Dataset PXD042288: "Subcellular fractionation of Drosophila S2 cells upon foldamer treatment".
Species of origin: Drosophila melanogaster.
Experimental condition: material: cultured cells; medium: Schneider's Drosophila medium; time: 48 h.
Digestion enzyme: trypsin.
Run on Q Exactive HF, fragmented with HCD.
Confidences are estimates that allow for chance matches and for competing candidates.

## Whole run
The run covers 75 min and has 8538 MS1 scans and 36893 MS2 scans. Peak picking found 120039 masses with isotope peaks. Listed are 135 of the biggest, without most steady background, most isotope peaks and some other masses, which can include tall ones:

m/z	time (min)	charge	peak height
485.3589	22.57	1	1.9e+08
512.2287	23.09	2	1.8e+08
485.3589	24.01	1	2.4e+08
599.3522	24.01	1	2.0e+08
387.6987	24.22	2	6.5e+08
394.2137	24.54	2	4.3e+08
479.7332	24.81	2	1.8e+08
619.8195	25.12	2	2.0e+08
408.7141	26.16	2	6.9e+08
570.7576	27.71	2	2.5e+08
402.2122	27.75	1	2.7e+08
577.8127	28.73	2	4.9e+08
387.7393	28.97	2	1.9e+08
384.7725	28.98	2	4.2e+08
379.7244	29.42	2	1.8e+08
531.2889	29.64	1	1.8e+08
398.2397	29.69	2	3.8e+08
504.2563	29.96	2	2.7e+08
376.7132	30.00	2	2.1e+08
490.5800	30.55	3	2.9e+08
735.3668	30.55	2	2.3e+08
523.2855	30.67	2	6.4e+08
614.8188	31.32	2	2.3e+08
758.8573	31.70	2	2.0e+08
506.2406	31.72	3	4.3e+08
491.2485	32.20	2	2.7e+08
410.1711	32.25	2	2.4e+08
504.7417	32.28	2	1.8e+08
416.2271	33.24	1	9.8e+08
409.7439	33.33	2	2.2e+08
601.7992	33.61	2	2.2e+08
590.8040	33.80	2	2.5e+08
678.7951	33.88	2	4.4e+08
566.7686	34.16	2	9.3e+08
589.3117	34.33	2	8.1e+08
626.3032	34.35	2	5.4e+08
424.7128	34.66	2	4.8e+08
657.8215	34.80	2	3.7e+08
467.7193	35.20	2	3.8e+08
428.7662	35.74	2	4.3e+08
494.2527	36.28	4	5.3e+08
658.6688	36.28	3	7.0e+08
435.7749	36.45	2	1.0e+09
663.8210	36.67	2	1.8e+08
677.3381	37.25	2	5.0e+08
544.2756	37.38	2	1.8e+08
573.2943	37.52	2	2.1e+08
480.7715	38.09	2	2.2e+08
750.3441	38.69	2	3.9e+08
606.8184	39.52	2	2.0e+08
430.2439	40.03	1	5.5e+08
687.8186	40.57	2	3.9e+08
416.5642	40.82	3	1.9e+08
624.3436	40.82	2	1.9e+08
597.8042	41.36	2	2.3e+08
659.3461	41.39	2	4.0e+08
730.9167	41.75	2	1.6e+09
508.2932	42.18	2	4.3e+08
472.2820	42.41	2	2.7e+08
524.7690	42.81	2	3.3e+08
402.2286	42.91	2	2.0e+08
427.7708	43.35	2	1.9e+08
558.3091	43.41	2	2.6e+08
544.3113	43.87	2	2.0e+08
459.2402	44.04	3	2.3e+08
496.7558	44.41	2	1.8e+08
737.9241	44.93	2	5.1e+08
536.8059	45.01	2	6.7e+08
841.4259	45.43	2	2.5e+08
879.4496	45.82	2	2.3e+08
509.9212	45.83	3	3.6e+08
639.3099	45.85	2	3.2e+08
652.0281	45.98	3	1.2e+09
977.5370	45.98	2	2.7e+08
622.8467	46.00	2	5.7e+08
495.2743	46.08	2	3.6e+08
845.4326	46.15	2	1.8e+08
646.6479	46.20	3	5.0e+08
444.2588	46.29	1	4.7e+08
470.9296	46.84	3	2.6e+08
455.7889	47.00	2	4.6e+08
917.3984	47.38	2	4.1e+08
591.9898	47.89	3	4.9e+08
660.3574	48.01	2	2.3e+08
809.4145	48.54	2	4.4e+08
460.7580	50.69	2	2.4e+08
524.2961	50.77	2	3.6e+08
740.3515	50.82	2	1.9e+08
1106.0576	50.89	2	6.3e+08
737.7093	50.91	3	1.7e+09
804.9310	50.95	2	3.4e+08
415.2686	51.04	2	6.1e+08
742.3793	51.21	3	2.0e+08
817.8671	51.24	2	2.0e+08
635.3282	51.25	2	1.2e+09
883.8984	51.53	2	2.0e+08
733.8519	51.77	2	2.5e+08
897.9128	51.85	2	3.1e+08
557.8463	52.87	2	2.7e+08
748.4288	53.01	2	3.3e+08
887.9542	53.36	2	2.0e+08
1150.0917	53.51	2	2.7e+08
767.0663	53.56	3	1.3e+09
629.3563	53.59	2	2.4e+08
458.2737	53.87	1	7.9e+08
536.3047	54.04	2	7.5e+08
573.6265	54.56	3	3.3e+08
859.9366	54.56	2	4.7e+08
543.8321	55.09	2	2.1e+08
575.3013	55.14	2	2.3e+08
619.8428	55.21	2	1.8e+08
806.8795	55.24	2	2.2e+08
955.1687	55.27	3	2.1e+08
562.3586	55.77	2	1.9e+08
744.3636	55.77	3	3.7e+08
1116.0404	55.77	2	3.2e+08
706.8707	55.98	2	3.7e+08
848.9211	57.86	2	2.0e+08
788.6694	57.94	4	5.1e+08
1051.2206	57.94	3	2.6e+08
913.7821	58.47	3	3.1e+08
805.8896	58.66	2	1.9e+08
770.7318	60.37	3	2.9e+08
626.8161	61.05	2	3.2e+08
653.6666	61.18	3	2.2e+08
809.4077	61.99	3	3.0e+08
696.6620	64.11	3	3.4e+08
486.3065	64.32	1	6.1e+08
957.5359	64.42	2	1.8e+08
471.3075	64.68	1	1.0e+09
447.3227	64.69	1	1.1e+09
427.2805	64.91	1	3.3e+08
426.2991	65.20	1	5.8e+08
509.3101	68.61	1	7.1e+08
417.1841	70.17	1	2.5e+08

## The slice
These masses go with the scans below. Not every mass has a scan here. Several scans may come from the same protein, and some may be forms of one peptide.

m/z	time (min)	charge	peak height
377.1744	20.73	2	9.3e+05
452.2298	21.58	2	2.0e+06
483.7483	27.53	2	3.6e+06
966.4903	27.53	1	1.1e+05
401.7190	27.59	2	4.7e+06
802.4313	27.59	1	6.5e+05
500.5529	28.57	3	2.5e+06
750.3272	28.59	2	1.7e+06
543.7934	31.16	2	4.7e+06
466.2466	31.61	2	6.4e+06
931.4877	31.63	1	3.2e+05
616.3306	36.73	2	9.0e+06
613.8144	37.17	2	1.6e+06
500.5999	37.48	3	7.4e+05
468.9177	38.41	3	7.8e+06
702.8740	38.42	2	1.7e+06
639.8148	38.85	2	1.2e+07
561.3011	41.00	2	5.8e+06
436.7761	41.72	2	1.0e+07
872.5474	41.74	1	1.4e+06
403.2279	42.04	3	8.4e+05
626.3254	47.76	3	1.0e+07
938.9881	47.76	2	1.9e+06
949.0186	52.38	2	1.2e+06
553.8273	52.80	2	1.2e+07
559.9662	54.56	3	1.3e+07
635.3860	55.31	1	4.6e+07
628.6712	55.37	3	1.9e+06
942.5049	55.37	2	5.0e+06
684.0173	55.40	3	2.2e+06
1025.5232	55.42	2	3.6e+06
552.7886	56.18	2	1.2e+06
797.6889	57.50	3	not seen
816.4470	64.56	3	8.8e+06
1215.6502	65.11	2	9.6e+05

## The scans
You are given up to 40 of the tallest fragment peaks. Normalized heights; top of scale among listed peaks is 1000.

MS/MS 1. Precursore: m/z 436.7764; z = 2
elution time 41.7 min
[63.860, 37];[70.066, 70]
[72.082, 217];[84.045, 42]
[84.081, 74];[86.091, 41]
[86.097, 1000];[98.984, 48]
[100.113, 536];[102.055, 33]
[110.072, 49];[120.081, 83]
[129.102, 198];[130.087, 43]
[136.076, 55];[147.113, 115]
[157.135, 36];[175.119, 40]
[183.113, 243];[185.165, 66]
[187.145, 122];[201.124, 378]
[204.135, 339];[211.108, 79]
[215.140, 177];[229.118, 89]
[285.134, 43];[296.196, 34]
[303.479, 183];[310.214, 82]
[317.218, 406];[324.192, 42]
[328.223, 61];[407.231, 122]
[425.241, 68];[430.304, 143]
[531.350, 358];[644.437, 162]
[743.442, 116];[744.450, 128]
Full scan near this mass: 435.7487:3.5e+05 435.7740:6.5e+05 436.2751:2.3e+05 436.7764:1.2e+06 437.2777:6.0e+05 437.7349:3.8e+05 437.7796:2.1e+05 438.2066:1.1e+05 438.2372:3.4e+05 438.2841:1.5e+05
Suggested sequence: EVITIIGK (99%)
Labelled peaks:
86.097: immonium L/I
317.218: y3
201.124: a2
531.350: y5
204.135: y2
72.082: immonium V
129.102: y1-H2O
215.140: internal IT
644.437: y6
430.304: y4
187.145: internal IT-CO
147.113: y1
229.118: b2
310.214: internal ITI-H2O
211.108: b2-H2O
84.081: immonium K-NH3
425.241: b4-H2O
328.223: internal ITI
130.087: y1-NH3
84.045: immonium E-H2O
324.192: b3-H2O
102.055: a1

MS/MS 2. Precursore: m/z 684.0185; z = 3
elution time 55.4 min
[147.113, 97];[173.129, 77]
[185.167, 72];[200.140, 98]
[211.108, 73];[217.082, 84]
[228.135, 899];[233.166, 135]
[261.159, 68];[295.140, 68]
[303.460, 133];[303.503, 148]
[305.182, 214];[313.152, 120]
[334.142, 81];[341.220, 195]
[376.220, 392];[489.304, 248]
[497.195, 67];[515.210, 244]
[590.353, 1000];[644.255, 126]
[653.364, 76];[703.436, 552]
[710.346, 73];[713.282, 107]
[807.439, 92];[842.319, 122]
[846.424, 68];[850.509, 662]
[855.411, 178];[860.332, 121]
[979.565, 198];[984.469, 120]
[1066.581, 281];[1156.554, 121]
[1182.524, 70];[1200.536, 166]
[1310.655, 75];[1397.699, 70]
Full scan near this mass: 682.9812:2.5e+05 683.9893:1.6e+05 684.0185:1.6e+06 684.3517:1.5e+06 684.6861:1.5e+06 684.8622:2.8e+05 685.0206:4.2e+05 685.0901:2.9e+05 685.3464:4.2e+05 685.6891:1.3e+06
Suggested sequence: INIPSQSDESEFITIAGTK (99%)
Labelled peaks:
590.353: y6
228.135: b2
850.509: y8
703.436: y7
376.220: y4
1066.581: y10
489.304: y5
515.210: internal PSQSD
305.182: y3
979.565: y9
341.220: b3
855.411: b8
1200.536: b11
233.166: internal FI-CO
644.255: internal PSQSDE
313.152: internal PSQ
984.469: b9
200.140: a2
147.113: y1
217.082: internal ES
653.364: b6
1310.655: y12
211.108: b2-NH3
1397.699: y13
1182.524: b11-H2O
846.424: y16-H2O^2
261.159: internal FI
295.140: internal PSQ-H2O

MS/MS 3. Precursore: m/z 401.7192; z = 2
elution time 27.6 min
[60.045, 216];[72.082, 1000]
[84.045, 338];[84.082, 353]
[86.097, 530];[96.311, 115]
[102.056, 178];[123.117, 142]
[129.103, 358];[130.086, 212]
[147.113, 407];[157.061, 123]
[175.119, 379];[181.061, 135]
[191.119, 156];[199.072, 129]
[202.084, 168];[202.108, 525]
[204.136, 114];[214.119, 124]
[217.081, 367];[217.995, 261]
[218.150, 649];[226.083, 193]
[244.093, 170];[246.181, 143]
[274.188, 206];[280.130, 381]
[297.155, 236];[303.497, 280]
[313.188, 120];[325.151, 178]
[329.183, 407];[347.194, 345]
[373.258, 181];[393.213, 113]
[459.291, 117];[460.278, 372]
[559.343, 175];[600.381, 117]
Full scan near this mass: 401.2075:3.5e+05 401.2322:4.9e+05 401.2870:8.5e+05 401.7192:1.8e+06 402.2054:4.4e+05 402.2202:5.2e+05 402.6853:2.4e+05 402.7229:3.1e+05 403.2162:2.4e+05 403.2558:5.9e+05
Suggested sequence: ENVLEAK (90%)
Labelled peaks:
72.082: immonium V
218.150: y2
86.097: immonium L/I
329.183: y3-H2O
147.113: y1
460.278: y4
129.103: y1-H2O
84.082: immonium K-NH3
347.194: y3
84.045: immonium E-H2O
130.086: y1-NH3
226.083: b2-H2O
325.151: b3-H2O
102.056: a1
559.343: y5
244.093: b2
214.119: internal NV
393.213: p-NH3^2

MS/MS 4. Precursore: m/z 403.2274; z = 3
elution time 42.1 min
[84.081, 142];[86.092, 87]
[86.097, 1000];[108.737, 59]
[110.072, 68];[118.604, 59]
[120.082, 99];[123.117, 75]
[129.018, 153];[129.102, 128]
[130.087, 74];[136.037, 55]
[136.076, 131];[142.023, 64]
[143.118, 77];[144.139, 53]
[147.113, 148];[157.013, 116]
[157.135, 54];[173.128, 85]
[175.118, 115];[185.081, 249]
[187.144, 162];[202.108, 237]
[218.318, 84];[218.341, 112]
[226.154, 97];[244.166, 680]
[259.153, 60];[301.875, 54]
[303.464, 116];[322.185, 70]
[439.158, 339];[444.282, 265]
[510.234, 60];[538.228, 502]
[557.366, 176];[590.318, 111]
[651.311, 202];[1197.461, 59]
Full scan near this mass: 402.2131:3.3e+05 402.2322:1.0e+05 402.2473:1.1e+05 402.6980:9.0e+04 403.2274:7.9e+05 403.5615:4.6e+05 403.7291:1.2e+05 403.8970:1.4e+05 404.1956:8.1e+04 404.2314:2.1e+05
Suggested sequence: ADHDVIISLPK (99%)
Labelled peaks:
86.097: immonium L/I
244.166: y2
538.228: b5
439.158: b4
444.282: y4
651.311: b6
557.366: y5
147.113: y1
84.081: immonium K-NH3
129.102: y1-H2O
226.154: y2-H2O
130.087: y1-NH3
110.072: immonium H
510.234: a5

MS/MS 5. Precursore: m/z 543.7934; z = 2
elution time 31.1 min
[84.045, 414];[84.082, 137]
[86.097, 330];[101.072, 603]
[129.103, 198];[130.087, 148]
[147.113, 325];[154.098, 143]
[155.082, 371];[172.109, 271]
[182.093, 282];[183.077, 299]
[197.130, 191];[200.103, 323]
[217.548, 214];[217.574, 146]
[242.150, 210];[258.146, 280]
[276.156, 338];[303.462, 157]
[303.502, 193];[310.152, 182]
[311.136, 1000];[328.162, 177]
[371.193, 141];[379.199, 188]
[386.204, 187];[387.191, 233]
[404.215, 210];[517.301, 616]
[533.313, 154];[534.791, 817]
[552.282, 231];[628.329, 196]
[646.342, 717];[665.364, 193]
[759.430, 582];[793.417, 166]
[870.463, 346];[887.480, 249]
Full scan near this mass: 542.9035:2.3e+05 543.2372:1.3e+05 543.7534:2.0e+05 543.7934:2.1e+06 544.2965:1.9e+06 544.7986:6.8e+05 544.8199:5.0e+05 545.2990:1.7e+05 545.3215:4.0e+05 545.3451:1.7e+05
Suggested sequence: QAQLELQEK (99%)
Labelled peaks:
311.136: b3-NH3
534.791: p-H2O^2
646.342: y5
517.301: y4
101.072: a1
759.430: y6
84.045: immonium E-H2O
870.463: y7-NH3
276.156: y2
86.097: immonium L/I
147.113: y1
200.103: b2
183.077: b2-NH3
182.093: b2-H2O
258.146: y2-H2O
172.109: a2
887.480: y7
387.191: y3-NH3
552.282: b5-H2O
404.215: y3
242.150: internal QL
129.103: y1-H2O
628.329: y5-H2O
665.364: b6-H2O
386.204: y3-H2O
310.152: b3-H2O
328.162: b3
793.417: b7-H2O
130.087: y1-NH3
371.193: internal QLE
84.082: immonium K-NH3

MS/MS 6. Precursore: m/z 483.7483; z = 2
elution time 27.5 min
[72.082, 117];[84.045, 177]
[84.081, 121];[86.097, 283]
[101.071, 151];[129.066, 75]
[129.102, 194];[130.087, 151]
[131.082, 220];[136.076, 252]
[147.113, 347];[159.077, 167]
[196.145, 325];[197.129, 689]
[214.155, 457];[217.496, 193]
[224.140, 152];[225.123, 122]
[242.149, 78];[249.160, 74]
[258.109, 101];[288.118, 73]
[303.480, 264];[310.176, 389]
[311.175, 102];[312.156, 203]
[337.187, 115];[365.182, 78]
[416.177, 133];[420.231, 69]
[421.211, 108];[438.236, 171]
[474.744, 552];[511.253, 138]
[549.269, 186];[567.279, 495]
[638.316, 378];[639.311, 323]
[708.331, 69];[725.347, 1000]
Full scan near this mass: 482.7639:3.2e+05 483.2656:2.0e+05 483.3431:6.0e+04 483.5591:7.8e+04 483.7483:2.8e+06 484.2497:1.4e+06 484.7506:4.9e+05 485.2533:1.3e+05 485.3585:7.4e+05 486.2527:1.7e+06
Suggested sequence: QLSAEQYK (99%)
Labelled peaks:
725.347: y6
474.744: p-H2O^2
567.279: y4
214.155: a2
310.176: y2
638.316: y5
147.113: y1
639.311: b6-H2O
86.097: immonium L/I
136.076: immonium Y
131.082: internal SA-CO
312.156: b3-NH3
129.102: y1-H2O
549.269: y4-H2O
84.045: immonium E-H2O
438.236: y3
159.077: internal SA
224.140: b2-H2O
101.071: a1
130.087: y1-NH3
511.253: b5-H2O
416.177: internal SAEQ
225.123: b2-NH3
84.081: immonium K-NH3
421.211: y3-NH3
311.175: b3-H2O
258.109: internal EQ
242.149: b2
288.118: internal SAE

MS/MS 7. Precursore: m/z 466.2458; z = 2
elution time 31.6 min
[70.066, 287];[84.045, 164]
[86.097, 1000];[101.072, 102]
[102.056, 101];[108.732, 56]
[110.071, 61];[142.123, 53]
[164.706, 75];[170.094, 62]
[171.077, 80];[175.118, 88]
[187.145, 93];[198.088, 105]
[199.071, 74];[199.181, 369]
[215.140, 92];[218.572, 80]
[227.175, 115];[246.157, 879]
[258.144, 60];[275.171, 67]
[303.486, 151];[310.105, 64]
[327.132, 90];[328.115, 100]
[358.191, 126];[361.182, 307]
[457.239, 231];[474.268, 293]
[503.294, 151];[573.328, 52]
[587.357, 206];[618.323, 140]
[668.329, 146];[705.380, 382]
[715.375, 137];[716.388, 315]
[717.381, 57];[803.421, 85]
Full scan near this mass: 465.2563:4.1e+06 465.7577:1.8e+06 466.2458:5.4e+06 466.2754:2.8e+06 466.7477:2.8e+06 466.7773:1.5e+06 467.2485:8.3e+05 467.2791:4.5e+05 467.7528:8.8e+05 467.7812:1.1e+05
Suggested sequence: QSELLDAR (99%)
Labelled peaks:
86.097: immonium L/I
246.157: y2
199.181: internal LL-CO
716.388: y6
361.182: y3
474.268: y4
457.239: p-H2O^2
587.357: y5
84.045: immonium E-H2O
668.329: b6-H2O
227.175: internal LL
198.088: b2-H2O
101.072: a1
102.056: immonium E
328.115: b3-NH3
327.132: b3-H2O
175.118: y1
803.421: y7
199.071: b2-NH3

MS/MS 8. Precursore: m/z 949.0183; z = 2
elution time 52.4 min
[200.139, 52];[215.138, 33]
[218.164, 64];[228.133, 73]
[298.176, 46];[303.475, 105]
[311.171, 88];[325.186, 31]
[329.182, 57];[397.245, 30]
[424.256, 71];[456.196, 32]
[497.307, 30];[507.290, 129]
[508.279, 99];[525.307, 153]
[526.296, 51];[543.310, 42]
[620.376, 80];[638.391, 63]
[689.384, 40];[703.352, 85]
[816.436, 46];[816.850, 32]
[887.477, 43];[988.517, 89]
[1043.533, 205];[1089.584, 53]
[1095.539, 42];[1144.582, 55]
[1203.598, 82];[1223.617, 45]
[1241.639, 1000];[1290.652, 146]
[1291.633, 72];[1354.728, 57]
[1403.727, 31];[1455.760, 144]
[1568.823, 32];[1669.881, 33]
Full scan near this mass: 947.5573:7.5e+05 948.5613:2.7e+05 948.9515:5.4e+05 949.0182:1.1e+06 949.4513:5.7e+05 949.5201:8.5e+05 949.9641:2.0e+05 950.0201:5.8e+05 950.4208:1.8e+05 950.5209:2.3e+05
Suggested sequence: QVTITIPTPQENTDIVK (99%)
Labelled peaks:
1241.639: y11
1043.533: y9
525.307: b5-H2O
1455.760: y13
311.171: b3-H2O
228.133: b2
424.256: b4-H2O
638.391: b6-H2O
329.182: b3
1354.728: y12
1144.582: y10
200.139: a2
526.296: b5-NH3
1223.617: y11-H2O
543.310: b5
689.384: y6
215.138: internal TI
1669.881: y15
1568.823: y14

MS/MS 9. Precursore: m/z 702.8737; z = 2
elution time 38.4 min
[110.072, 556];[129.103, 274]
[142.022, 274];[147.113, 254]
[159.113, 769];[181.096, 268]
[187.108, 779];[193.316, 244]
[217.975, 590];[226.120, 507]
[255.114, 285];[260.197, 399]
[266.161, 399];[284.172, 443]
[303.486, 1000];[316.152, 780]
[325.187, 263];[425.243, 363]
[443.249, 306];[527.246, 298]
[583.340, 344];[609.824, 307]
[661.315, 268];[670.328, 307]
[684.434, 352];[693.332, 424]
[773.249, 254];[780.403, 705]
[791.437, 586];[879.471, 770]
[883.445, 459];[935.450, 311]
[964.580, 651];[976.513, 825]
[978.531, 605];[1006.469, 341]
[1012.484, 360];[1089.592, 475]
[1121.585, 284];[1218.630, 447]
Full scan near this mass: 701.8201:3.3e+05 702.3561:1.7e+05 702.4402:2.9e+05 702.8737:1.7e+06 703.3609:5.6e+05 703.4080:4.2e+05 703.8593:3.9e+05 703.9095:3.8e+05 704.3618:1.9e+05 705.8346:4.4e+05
Suggested sequence: SVEINAAHWIHK (99%)
Labelled peaks:
976.513: y8
316.152: b3
187.108: b2
159.113: a2
791.437: y6
110.072: immonium H
1089.592: y9
1218.630: y10
284.172: y2
266.161: y2-H2O
583.340: y4
609.824: y10^2
1121.585: b10
129.103: y1-H2O
147.113: y1

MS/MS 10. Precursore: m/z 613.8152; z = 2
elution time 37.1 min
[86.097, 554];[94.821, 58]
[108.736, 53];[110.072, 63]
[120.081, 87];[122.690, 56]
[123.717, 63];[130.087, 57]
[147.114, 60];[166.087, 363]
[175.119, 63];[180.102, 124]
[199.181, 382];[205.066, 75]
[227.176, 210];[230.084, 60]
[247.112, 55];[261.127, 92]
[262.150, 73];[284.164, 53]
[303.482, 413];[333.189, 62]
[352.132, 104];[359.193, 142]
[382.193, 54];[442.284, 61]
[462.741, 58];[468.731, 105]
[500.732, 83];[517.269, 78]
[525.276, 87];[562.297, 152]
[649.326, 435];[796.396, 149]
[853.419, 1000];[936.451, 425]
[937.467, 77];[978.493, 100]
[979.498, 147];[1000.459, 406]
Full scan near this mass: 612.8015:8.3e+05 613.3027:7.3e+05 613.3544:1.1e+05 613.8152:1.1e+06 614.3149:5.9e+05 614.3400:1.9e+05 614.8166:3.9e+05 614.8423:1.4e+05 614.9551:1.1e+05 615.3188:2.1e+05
Suggested sequence: ILM[+15.9949]GFSTQASR (99%)
Labelled peaks:
853.419: y8
86.097: immonium L/I
649.326: y6
936.451: y9-CH4SO
1000.459: y9
199.181: a2
227.176: b2
562.297: y5
796.396: y7
468.731: y9-CH4SO^2
352.132: internal M[+15.9949]GF
261.127: internal LM[+15.9949]
120.081: immonium F
500.732: y9^2
205.066: internal M[+15.9949]G
262.150: y2
175.119: y1
333.189: y3

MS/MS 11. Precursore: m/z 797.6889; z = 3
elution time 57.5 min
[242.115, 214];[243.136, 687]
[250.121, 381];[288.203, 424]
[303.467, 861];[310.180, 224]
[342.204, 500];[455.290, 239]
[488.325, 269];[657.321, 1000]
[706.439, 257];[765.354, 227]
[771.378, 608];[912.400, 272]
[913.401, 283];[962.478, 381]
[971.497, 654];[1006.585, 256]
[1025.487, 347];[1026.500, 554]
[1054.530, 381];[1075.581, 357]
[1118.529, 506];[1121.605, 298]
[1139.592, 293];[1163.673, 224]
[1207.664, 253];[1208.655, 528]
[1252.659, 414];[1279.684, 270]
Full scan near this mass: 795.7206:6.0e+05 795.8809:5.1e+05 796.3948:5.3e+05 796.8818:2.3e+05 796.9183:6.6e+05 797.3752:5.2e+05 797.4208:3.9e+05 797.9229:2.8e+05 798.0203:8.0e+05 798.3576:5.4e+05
Suggested sequence: NYEENFTFEVM[+15.9949]TVNPSYYK (90%)
Labelled peaks:
657.321: y5
971.497: y8
771.378: y6
1118.529: y9
250.121: a2
1054.530: y9-CH4SO
310.180: y2

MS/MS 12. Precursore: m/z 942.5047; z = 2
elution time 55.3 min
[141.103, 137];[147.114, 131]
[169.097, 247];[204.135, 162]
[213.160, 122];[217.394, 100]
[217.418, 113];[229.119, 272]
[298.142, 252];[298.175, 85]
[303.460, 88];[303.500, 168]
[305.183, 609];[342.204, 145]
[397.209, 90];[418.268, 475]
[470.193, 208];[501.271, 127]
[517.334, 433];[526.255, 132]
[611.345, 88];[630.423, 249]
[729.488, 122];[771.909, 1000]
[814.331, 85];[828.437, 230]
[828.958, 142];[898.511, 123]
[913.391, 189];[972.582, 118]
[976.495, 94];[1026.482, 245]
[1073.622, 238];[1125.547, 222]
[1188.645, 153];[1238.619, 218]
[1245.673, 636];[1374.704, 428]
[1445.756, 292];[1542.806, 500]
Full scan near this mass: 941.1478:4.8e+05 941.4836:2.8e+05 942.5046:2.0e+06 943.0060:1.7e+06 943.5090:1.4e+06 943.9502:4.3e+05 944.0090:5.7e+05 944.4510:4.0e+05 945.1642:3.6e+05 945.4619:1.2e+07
Suggested sequence: IDLPAEGDTNEVIVITGK (99%)
Labelled peaks:
771.909: y15^2
1245.673: y12
305.183: y3
1542.806: y15
418.268: y4
517.334: y5
1374.704: y13
1445.756: y14
229.119: b2
298.142: internal PAE
630.423: y6
169.097: internal PA
1026.482: b10
1073.622: y10
470.193: internal PAEGD
204.135: y2
1188.645: y11
342.204: b3
141.103: internal PA-CO
147.114: y1
729.488: y7
213.160: internal VI
972.582: y9
397.209: internal DLPA

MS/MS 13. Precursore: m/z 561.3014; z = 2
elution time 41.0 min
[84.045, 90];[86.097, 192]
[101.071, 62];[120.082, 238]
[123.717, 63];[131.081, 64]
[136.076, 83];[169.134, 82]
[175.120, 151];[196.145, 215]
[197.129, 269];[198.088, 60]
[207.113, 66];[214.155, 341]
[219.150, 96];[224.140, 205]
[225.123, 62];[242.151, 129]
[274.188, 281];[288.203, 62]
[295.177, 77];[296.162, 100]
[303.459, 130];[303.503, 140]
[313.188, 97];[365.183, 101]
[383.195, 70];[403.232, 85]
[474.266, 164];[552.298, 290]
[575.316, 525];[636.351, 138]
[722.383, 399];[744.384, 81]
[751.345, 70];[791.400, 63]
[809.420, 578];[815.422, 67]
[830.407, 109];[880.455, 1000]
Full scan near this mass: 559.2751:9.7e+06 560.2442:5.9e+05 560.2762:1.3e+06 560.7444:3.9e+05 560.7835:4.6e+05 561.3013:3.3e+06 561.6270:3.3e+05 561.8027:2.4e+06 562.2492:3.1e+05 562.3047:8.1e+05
Suggested sequence: QLASFTAEVR (99%)
Labelled peaks:
880.455: y8
809.420: y7
575.316: y5
722.383: y6
214.155: a2
552.298: p-H2O^2
274.188: y2
120.082: immonium F
224.140: b2-H2O
86.097: immonium L/I
474.266: y4
175.120: y1
242.151: b2
830.407: b8-H2O
296.162: b3-NH3
313.188: b3
84.045: immonium E-H2O
403.232: y3
295.177: b3-H2O
383.195: b4-NH3
791.400: y7-H2O
225.123: b2-NH3
101.071: a1

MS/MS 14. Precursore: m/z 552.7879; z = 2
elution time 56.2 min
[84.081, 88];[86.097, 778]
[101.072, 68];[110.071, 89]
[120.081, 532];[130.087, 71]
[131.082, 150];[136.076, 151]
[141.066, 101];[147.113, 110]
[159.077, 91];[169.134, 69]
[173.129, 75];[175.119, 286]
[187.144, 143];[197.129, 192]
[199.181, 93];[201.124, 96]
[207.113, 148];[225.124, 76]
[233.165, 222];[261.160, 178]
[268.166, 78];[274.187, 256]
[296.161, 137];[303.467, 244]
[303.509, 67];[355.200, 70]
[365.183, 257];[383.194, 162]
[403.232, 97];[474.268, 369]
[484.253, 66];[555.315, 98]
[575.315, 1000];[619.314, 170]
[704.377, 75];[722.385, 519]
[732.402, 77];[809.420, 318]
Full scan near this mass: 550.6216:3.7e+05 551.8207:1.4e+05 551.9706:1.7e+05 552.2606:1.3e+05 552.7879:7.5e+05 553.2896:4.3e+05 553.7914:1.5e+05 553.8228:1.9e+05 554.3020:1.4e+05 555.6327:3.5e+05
Relative to scan 13, the neutral mass is about 17.03 Da lighter. Recurring here: scan 13's y1, y2, y3, y4, y5, y6 and y7. Shifted by that mass: scan 13's b2 to 225.124, b3 to 296.161.
Suggested sequence: [-17.0265]-QLASFTAEVR (99%)
Labelled peaks:
575.315: y5
86.097: immonium L/I
120.081: immonium F
722.385: y6
474.268: y4
809.420: y7
175.119: y1
365.183: b4-H2O
274.187: y2
197.129: a2
383.194: b4
131.082: internal AS-CO
207.113: b2-H2O
296.161: b3
141.066: internal AS-H2O
403.232: y3
159.077: internal AS
268.166: a3
225.124: b2
704.377: y6-H2O
355.200: a4
101.072: immonium Q

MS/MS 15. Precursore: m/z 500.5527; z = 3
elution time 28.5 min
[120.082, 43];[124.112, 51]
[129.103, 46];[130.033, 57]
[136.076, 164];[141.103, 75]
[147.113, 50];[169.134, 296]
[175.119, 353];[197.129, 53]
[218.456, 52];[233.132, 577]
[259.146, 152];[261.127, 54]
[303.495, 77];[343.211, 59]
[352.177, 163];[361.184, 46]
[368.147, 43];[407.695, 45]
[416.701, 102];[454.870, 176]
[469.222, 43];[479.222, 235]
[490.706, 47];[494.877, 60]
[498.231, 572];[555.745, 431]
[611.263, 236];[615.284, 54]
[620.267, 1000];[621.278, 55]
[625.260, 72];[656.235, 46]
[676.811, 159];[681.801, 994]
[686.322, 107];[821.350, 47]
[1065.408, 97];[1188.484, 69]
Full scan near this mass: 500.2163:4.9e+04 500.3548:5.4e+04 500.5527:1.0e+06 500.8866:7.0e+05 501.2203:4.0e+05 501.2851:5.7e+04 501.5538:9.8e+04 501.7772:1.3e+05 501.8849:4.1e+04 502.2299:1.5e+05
Suggested sequence: M[+15.9949]IEDYEADRADR (99%)
Labelled peaks:
620.267: y10^2
233.132: a2
498.231: y8^2
555.745: y9^2
175.119: y1
611.263: y10-H2O^2
479.222: p-CH4SO^3
136.076: immonium Y
352.177: y6^2
676.811: y11^2
259.146: y4^2
686.322: y6-NH3
416.701: y7^2
494.877: p-NH3^3
261.127: b2
615.284: y5-NH3
197.129: b2-CH4SO
361.184: y3
407.695: y7-H2O^2

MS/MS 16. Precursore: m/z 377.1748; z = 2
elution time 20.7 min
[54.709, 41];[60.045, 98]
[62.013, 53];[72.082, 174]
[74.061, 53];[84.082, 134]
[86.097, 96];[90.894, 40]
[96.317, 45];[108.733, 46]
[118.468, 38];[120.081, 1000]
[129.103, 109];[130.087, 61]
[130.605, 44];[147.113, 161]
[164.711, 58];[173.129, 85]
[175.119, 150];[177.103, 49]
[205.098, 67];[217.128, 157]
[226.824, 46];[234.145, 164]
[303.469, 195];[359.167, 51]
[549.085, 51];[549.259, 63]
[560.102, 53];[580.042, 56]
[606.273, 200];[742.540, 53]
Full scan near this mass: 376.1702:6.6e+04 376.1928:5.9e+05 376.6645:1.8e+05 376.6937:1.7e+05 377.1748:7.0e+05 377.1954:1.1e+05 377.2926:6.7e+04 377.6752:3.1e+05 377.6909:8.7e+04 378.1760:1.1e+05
Suggested sequence: FGEGESK (95%)
Labelled peaks:
120.081: immonium F
606.273: y6
234.145: y2
147.113: y1
84.082: immonium K-NH3
129.103: y1-H2O
60.045: immonium S
205.098: b2
549.259: y5
130.087: y1-NH3
177.103: a2

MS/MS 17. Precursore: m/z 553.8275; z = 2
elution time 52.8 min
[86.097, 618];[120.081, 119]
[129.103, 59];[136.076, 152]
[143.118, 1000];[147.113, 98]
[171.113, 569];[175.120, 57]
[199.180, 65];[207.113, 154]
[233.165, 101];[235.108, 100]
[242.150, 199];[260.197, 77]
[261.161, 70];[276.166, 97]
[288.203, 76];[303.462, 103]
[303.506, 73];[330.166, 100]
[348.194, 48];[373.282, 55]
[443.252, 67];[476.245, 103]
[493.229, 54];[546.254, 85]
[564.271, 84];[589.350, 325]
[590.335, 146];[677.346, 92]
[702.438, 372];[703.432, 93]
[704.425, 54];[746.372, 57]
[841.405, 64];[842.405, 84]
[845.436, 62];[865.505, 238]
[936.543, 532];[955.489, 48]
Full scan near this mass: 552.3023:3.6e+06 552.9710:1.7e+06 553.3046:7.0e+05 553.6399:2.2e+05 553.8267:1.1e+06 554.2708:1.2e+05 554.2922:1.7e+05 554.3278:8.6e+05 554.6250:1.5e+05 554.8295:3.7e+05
Suggested sequence: AVAYLSEIIK (99%)
Labelled peaks:
143.118: a2
86.097: immonium L/I
171.113: b2
936.543: y8
702.438: y6
589.350: y5
865.505: y7
242.150: b3
207.113: internal AY-CO
136.076: immonium Y
330.166: internal LSE
235.108: internal AY
147.113: y1
260.197: y2
443.252: internal LSEI
129.103: y1-H2O
373.282: y3
493.229: internal YLSE
348.194: internal AYL

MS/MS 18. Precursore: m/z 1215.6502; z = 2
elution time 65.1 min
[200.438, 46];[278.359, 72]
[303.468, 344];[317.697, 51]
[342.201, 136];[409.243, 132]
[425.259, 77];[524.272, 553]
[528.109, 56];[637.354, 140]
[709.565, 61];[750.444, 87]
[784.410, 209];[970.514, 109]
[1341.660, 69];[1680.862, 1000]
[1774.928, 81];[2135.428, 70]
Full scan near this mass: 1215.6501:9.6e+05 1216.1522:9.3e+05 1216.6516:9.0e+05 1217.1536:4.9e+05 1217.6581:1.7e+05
Suggested sequence: [-17.0265]-QALLDLIPIEEELSVPFDLHR (90%)
Labelled peaks:
1680.862: y14
524.272: b5
784.410: y6
637.354: b6
342.201: internal LLD
409.243: b4
970.514: y8
750.444: b7
425.259: y3

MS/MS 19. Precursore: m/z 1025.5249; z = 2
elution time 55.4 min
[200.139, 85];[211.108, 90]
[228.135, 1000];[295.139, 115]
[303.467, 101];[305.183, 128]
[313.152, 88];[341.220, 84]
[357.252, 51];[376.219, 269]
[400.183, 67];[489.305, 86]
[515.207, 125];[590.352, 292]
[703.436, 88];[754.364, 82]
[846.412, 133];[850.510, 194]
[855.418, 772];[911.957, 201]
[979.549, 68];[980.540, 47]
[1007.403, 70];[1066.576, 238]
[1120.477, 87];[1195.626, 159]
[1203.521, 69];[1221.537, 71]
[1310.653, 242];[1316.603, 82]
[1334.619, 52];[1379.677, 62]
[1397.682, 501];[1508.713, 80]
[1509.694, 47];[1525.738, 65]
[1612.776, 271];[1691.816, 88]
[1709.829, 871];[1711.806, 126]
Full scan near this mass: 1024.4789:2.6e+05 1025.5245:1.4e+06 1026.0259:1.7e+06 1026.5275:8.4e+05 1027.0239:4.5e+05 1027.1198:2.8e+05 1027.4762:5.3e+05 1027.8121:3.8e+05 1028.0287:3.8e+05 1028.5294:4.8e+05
Same neutral mass as scan 2, at another charge and at about the same time. Recurring here: scan 2's y5, y6, y7, y8, y9, y10, y12 and y13.
Suggested sequence: INIPSQSDESEFITIAGTK (99%)
Labelled peaks:
228.135: b2
1709.829: y16
855.418: b8
1397.682: y13
590.352: y6
1612.776: y15
376.219: y4
1310.653: y12
1066.576: y10
911.957: y17^2
850.510: y8
1195.626: y11
846.412: y16-H2O^2
305.183: y3
515.207: internal PSQSD
295.139: internal PSQ-H2O
211.108: b2-NH3
1691.816: y16-H2O
313.152: internal PSQ
703.436: y7
489.305: y5
200.139: a2
341.220: b3
754.364: y14-H2O^2
1508.713: y14-NH3
979.549: y9
400.183: internal PSQS
1525.738: y14
1379.677: y13-H2O

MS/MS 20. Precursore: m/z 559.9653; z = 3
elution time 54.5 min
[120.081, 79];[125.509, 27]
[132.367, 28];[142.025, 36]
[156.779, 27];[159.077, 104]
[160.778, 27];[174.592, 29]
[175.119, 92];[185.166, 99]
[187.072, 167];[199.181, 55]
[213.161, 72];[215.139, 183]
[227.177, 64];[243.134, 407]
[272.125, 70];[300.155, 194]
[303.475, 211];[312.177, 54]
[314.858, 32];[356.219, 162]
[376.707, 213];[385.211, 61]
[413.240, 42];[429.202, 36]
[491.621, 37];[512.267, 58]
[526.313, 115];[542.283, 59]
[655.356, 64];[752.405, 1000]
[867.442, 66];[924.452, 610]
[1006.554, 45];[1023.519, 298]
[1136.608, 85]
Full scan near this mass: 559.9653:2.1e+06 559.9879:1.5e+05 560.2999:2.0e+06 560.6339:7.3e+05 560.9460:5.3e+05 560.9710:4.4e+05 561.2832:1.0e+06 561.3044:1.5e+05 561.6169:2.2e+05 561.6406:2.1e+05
Suggested sequence: DAILEIVGDPETLHR (99%)
Labelled peaks:
752.405: y6
924.452: y8
243.134: internal LE
376.707: y6^2
300.155: b3
215.139: internal TL
187.072: b2
356.219: internal ILE
526.313: y4
159.077: a2
185.166: internal IV-CO
175.119: y1
1136.608: y10
213.161: internal IV
272.125: internal VGD
867.442: y7
227.177: internal IL
385.211: internal IVGD
542.283: b5
512.267: y9^2
199.181: internal IL-CO
312.177: y2
413.240: b4

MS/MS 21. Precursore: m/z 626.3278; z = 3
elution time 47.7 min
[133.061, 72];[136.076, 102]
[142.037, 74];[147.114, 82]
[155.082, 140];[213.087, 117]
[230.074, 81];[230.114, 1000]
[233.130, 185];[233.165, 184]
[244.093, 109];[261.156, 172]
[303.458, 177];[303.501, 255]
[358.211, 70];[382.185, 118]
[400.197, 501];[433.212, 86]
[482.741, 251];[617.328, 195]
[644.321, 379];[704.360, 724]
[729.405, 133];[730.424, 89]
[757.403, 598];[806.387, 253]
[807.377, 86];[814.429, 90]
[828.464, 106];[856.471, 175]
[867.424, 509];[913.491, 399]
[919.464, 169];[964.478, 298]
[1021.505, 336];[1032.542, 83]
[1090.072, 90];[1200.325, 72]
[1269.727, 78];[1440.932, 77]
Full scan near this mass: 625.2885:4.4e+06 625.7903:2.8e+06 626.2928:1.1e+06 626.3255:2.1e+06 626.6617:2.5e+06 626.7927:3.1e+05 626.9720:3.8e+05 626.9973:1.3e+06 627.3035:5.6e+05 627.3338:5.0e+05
Suggested sequence: VYHPFIVGPYSENLNK (99%)
Labelled peaks:
704.360: y6
757.403: b6
867.424: y7
400.197: b3
913.491: b8
644.321: b5
1021.505: y9
964.478: y8
482.741: y8^2
617.328: y5
856.471: b7
261.156: y2
155.082: internal GP
729.405: a6
382.185: b3-H2O
244.093: internal EN
136.076: immonium Y
147.114: y1
358.211: internal PFI

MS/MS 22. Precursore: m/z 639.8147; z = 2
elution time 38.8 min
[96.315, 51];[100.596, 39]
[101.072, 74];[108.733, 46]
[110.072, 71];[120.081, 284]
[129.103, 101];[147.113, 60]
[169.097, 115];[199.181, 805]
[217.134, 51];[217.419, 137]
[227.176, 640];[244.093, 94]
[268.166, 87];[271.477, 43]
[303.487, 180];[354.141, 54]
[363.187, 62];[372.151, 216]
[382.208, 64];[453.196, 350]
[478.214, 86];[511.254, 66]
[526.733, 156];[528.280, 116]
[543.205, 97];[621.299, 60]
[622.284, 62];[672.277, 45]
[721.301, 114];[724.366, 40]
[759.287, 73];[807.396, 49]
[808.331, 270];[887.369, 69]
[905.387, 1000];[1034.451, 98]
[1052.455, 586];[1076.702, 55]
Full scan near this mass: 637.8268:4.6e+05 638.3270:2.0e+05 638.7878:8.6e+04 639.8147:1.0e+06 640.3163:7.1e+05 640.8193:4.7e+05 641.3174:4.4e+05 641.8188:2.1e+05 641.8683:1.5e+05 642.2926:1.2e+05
Suggested sequence: IIFPSNEDTDK (99%)
Labelled peaks:
905.387: y8
199.181: a2
227.176: b2
1052.455: y9
453.196: y8^2
120.081: immonium F
808.331: y7
526.733: y9^2
721.301: y6
129.103: y1-H2O
1034.451: y9-H2O
543.205: internal PSNED
244.093: internal NE
478.214: y4
887.369: y8-H2O
363.187: y3
147.113: y1

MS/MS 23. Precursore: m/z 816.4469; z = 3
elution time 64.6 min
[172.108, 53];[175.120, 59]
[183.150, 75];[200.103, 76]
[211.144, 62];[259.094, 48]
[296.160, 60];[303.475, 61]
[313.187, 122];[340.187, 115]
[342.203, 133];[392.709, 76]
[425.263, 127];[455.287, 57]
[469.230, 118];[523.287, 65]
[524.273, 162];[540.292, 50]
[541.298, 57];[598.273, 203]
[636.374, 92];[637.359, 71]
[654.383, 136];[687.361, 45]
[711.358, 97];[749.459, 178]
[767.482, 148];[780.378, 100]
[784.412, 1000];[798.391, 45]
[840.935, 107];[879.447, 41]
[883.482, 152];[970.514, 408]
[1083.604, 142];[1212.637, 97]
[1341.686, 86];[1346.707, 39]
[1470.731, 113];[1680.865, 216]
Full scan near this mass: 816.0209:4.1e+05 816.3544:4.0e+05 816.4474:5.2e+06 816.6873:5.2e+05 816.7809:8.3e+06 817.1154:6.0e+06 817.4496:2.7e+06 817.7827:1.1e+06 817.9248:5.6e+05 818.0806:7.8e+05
Relative to scan 18, this peptide measures about 17.03 Da heavier. Recurring here: scan 18's y3, y6, y8 and y14. Shifted by that mass: scan 18's b5 to 541.298, b6 to 654.383.
Suggested sequence: QALLDLIPIEEELSVPFDLHR (99%)
Labelled peaks:
784.412: y6
970.514: y8
1680.865: y14
598.273: internal PIEEE
749.459: b7-H2O
524.273: b5-NH3
883.482: y7
1083.604: y9
654.383: b6
342.203: internal LLD
425.263: y3
313.187: b3
469.230: internal PIEE
340.187: internal PIE
1470.731: y12
840.935: y14^2
711.358: internal PIEEEL
1212.637: y10
636.374: b6-H2O
1341.686: y11
200.103: b2
392.709: y6^2
183.150: internal IP-CO
637.359: b6-NH3
523.287: b5-H2O
211.144: internal IP
296.160: b3-NH3
175.120: y1
455.287: internal LLDL
541.298: b5
172.108: a2
540.292: y4
259.094: internal EE
687.361: y5

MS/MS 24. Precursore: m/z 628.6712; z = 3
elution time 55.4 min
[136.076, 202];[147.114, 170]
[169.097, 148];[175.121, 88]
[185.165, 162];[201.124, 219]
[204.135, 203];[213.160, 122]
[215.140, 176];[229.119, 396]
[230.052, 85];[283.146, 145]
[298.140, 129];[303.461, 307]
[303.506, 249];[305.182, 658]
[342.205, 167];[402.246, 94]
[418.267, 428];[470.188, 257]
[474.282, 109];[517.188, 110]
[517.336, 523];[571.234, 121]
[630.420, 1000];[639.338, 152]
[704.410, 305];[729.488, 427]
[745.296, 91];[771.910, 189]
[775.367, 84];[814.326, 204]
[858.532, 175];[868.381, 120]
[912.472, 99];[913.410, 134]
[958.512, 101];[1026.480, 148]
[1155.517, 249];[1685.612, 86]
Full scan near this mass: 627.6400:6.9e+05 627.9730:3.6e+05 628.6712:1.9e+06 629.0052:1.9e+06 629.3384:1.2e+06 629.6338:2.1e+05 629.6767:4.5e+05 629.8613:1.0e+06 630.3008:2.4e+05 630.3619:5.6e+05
The same neutral mass as scan 12, in a different charge state and at about the same time. Shared peaks include that scan's y1, y2, y3, y4, y5, y6, y7 and y15^2.
Suggested sequence: IDLPAEGDTNEVIVITGK (99%)
Labelled peaks:
630.420: y6
305.182: y3
517.336: y5
418.267: y4
729.488: y7
229.119: b2
470.188: internal PAEGD
1155.517: b11
201.124: a2
204.135: y2
771.910: y15^2
215.140: internal IT
858.532: y8
147.114: y1
342.205: b3
185.165: internal VI-CO
639.338: b6
1026.480: b10
169.097: internal PA
298.140: internal PAE
213.160: internal VI

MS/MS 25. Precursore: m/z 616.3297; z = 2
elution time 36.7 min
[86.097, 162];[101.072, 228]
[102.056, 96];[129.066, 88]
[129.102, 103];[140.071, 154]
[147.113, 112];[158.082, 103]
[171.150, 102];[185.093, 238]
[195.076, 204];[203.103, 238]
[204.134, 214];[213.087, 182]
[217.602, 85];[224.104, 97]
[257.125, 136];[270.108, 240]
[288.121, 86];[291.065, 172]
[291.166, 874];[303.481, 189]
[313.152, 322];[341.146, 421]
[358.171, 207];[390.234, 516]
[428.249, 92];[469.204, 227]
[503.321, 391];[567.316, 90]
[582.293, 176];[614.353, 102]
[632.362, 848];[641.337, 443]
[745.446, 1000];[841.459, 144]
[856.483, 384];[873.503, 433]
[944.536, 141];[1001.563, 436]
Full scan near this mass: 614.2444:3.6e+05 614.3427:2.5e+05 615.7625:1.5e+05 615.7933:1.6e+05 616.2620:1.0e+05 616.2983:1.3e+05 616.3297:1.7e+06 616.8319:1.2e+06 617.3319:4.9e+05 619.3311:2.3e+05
Suggested sequence: ETGAQIEIVSGK (99%)
Labelled peaks:
745.446: y7
291.166: y3
632.362: y6
390.234: y4
1001.563: y10
873.503: y8
341.146: b4-H2O
503.321: y5
856.483: y8-NH3
270.108: b3-H2O
203.103: a2
101.072: immonium Q
469.204: b5-H2O
204.134: y2
358.171: internal TGAQ
213.087: b2-H2O
582.293: b6-H2O
86.097: immonium L/I
944.536: y9
257.125: internal GAQ
147.113: y1
129.102: y1-H2O
614.353: y6-H2O
102.056: a1
428.249: y8-H2O^2
129.066: internal GA
288.121: b3

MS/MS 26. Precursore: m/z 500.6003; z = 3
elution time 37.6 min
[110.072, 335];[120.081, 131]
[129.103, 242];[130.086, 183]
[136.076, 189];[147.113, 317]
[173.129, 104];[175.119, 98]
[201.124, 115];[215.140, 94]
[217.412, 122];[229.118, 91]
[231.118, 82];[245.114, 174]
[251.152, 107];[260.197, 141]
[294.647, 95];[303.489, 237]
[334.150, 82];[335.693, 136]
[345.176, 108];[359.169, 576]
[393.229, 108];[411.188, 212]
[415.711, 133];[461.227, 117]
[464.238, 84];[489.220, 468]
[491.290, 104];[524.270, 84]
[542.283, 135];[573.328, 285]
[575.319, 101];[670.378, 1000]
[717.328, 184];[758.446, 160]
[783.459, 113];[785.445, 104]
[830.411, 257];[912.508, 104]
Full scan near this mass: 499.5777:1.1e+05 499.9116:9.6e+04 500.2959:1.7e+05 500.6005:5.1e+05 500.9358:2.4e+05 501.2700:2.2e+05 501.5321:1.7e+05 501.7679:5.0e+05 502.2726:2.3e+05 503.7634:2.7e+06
Suggested sequence: HDVHVELPPSELK (99%)
Labelled peaks:
670.378: y6
359.169: b6^2
489.220: b4
110.072: immonium H
147.113: y1
573.328: y5
830.411: b7
129.103: y1-H2O
411.188: internal PPSE
717.328: b6
130.086: y1-NH3
245.114: b4^2
260.197: y2
335.693: y6^2
415.711: b7^2
461.227: a4
201.124: internal VE-CO
783.459: y7
912.508: y8
294.647: b5^2
229.118: internal VE
464.238: b8^2
524.270: internal PPSEL
334.150: b3-H2O

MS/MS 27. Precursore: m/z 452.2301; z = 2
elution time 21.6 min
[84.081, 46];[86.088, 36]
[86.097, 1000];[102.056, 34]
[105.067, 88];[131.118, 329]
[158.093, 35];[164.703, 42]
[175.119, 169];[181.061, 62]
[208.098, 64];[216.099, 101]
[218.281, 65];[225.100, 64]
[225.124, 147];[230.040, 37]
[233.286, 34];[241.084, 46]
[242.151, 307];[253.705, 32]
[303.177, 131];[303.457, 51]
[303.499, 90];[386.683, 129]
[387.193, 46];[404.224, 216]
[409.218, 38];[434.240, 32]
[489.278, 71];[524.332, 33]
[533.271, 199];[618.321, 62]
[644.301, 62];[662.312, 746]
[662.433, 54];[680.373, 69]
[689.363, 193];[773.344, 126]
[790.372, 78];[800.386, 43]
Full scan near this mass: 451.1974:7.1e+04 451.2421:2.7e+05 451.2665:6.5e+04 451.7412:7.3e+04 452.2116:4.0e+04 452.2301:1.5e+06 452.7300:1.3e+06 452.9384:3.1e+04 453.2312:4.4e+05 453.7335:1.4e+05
Suggested sequence: LQEETGAR (99%)
Labelled peaks:
86.097: immonium L/I
662.312: y6
242.151: b2
404.224: y4
533.271: y5
175.119: y1
225.124: b2-NH3
303.177: y3
386.683: y7-H2O^2
773.344: y7-NH3
790.372: y7
644.301: y6-H2O
387.193: y4-NH3
158.093: y1-NH3
102.056: immonium E

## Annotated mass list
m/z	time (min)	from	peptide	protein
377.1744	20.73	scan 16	FGEGESK	Dp1
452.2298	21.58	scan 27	LQEETGAR	Dp1
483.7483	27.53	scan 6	QLSAEQYK	Dp1
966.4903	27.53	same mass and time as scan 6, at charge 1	QLSAEQYK	Dp1
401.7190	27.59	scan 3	ENVLEAK	Dp1
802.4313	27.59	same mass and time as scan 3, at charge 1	ENVLEAK	Dp1
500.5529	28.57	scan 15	M[+15.9949]IEDYEADRADR	Dp1
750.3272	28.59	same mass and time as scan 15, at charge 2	M[+15.9949]IEDYEADRADR	Dp1
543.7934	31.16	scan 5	QAQLELQEK	Dp1
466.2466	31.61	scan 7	QSELLDAR	Dp1
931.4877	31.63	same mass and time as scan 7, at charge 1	QSELLDAR	Dp1
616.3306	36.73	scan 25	ETGAQIEIVSGK	Dp1
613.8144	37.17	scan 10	ILM[+15.9949]GFSTQASR	Dp1
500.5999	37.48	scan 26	HDVHVELPPSELK	Dp1
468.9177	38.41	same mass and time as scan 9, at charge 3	SVEINAAHWIHK	Dp1
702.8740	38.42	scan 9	SVEINAAHWIHK	Dp1
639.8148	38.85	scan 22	IIFPSNEDTDK	Dp1
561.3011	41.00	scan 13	QLASFTAEVR	Dp1
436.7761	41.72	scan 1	EVITIIGK	Dp1
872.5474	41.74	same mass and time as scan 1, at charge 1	EVITIIGK	Dp1
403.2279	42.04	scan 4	ADHDVIISLPK	Dp1
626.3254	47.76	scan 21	VYHPFIVGPYSENLNK	Dp1
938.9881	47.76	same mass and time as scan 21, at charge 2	VYHPFIVGPYSENLNK	Dp1
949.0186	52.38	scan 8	QVTITIPTPQENTDIVK	Dp1
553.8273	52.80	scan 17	AVAYLSEIIK	Dp1
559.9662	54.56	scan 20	DAILEIVGDPETLHR	Dp1
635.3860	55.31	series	probably a PEG-type polymer or detergent, in a series 44.026 Da apart in neutral mass	-
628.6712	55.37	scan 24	IDLPAEGDTNEVIVITGK	Dp1
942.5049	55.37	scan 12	IDLPAEGDTNEVIVITGK	Dp1
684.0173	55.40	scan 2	INIPSQSDESEFITIAGTK	Dp1
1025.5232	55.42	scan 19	INIPSQSDESEFITIAGTK	Dp1
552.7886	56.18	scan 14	[-17.0265]-QLASFTAEVR	Dp1
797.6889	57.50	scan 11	NYEENFTFEVM[+15.9949]TVNPSYYK	Dp1
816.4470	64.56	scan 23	QALLDLIPIEEELSVPFDLHR	Dp1
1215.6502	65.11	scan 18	[-17.0265]-QALLDLIPIEEELSVPFDLHR	Dp1

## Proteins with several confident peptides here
- Scans 1, 2, 3, 4, 5, 6, 7, 8, 9, 10, 11, 12, 13, 14, 15, 16, 17, 18, 19, 20, 21, 22, 23, 24, 25, 26 and 27: 23 peptides of Dodeca-satellite-binding protein 1, isoform A (Dp1, Q7KN75). These scans cover residues 113-119, 128-139, 151-158, 161-171, 202-220, 232-239, 250-273, 384-395, 436-464, 507-515, 554-570, 630-647, 649-655, 739-748, 776-794, 986-1006, 1023-1035, 1058-1069, 1101-1111 and 1134-1148 of its 1301 residues.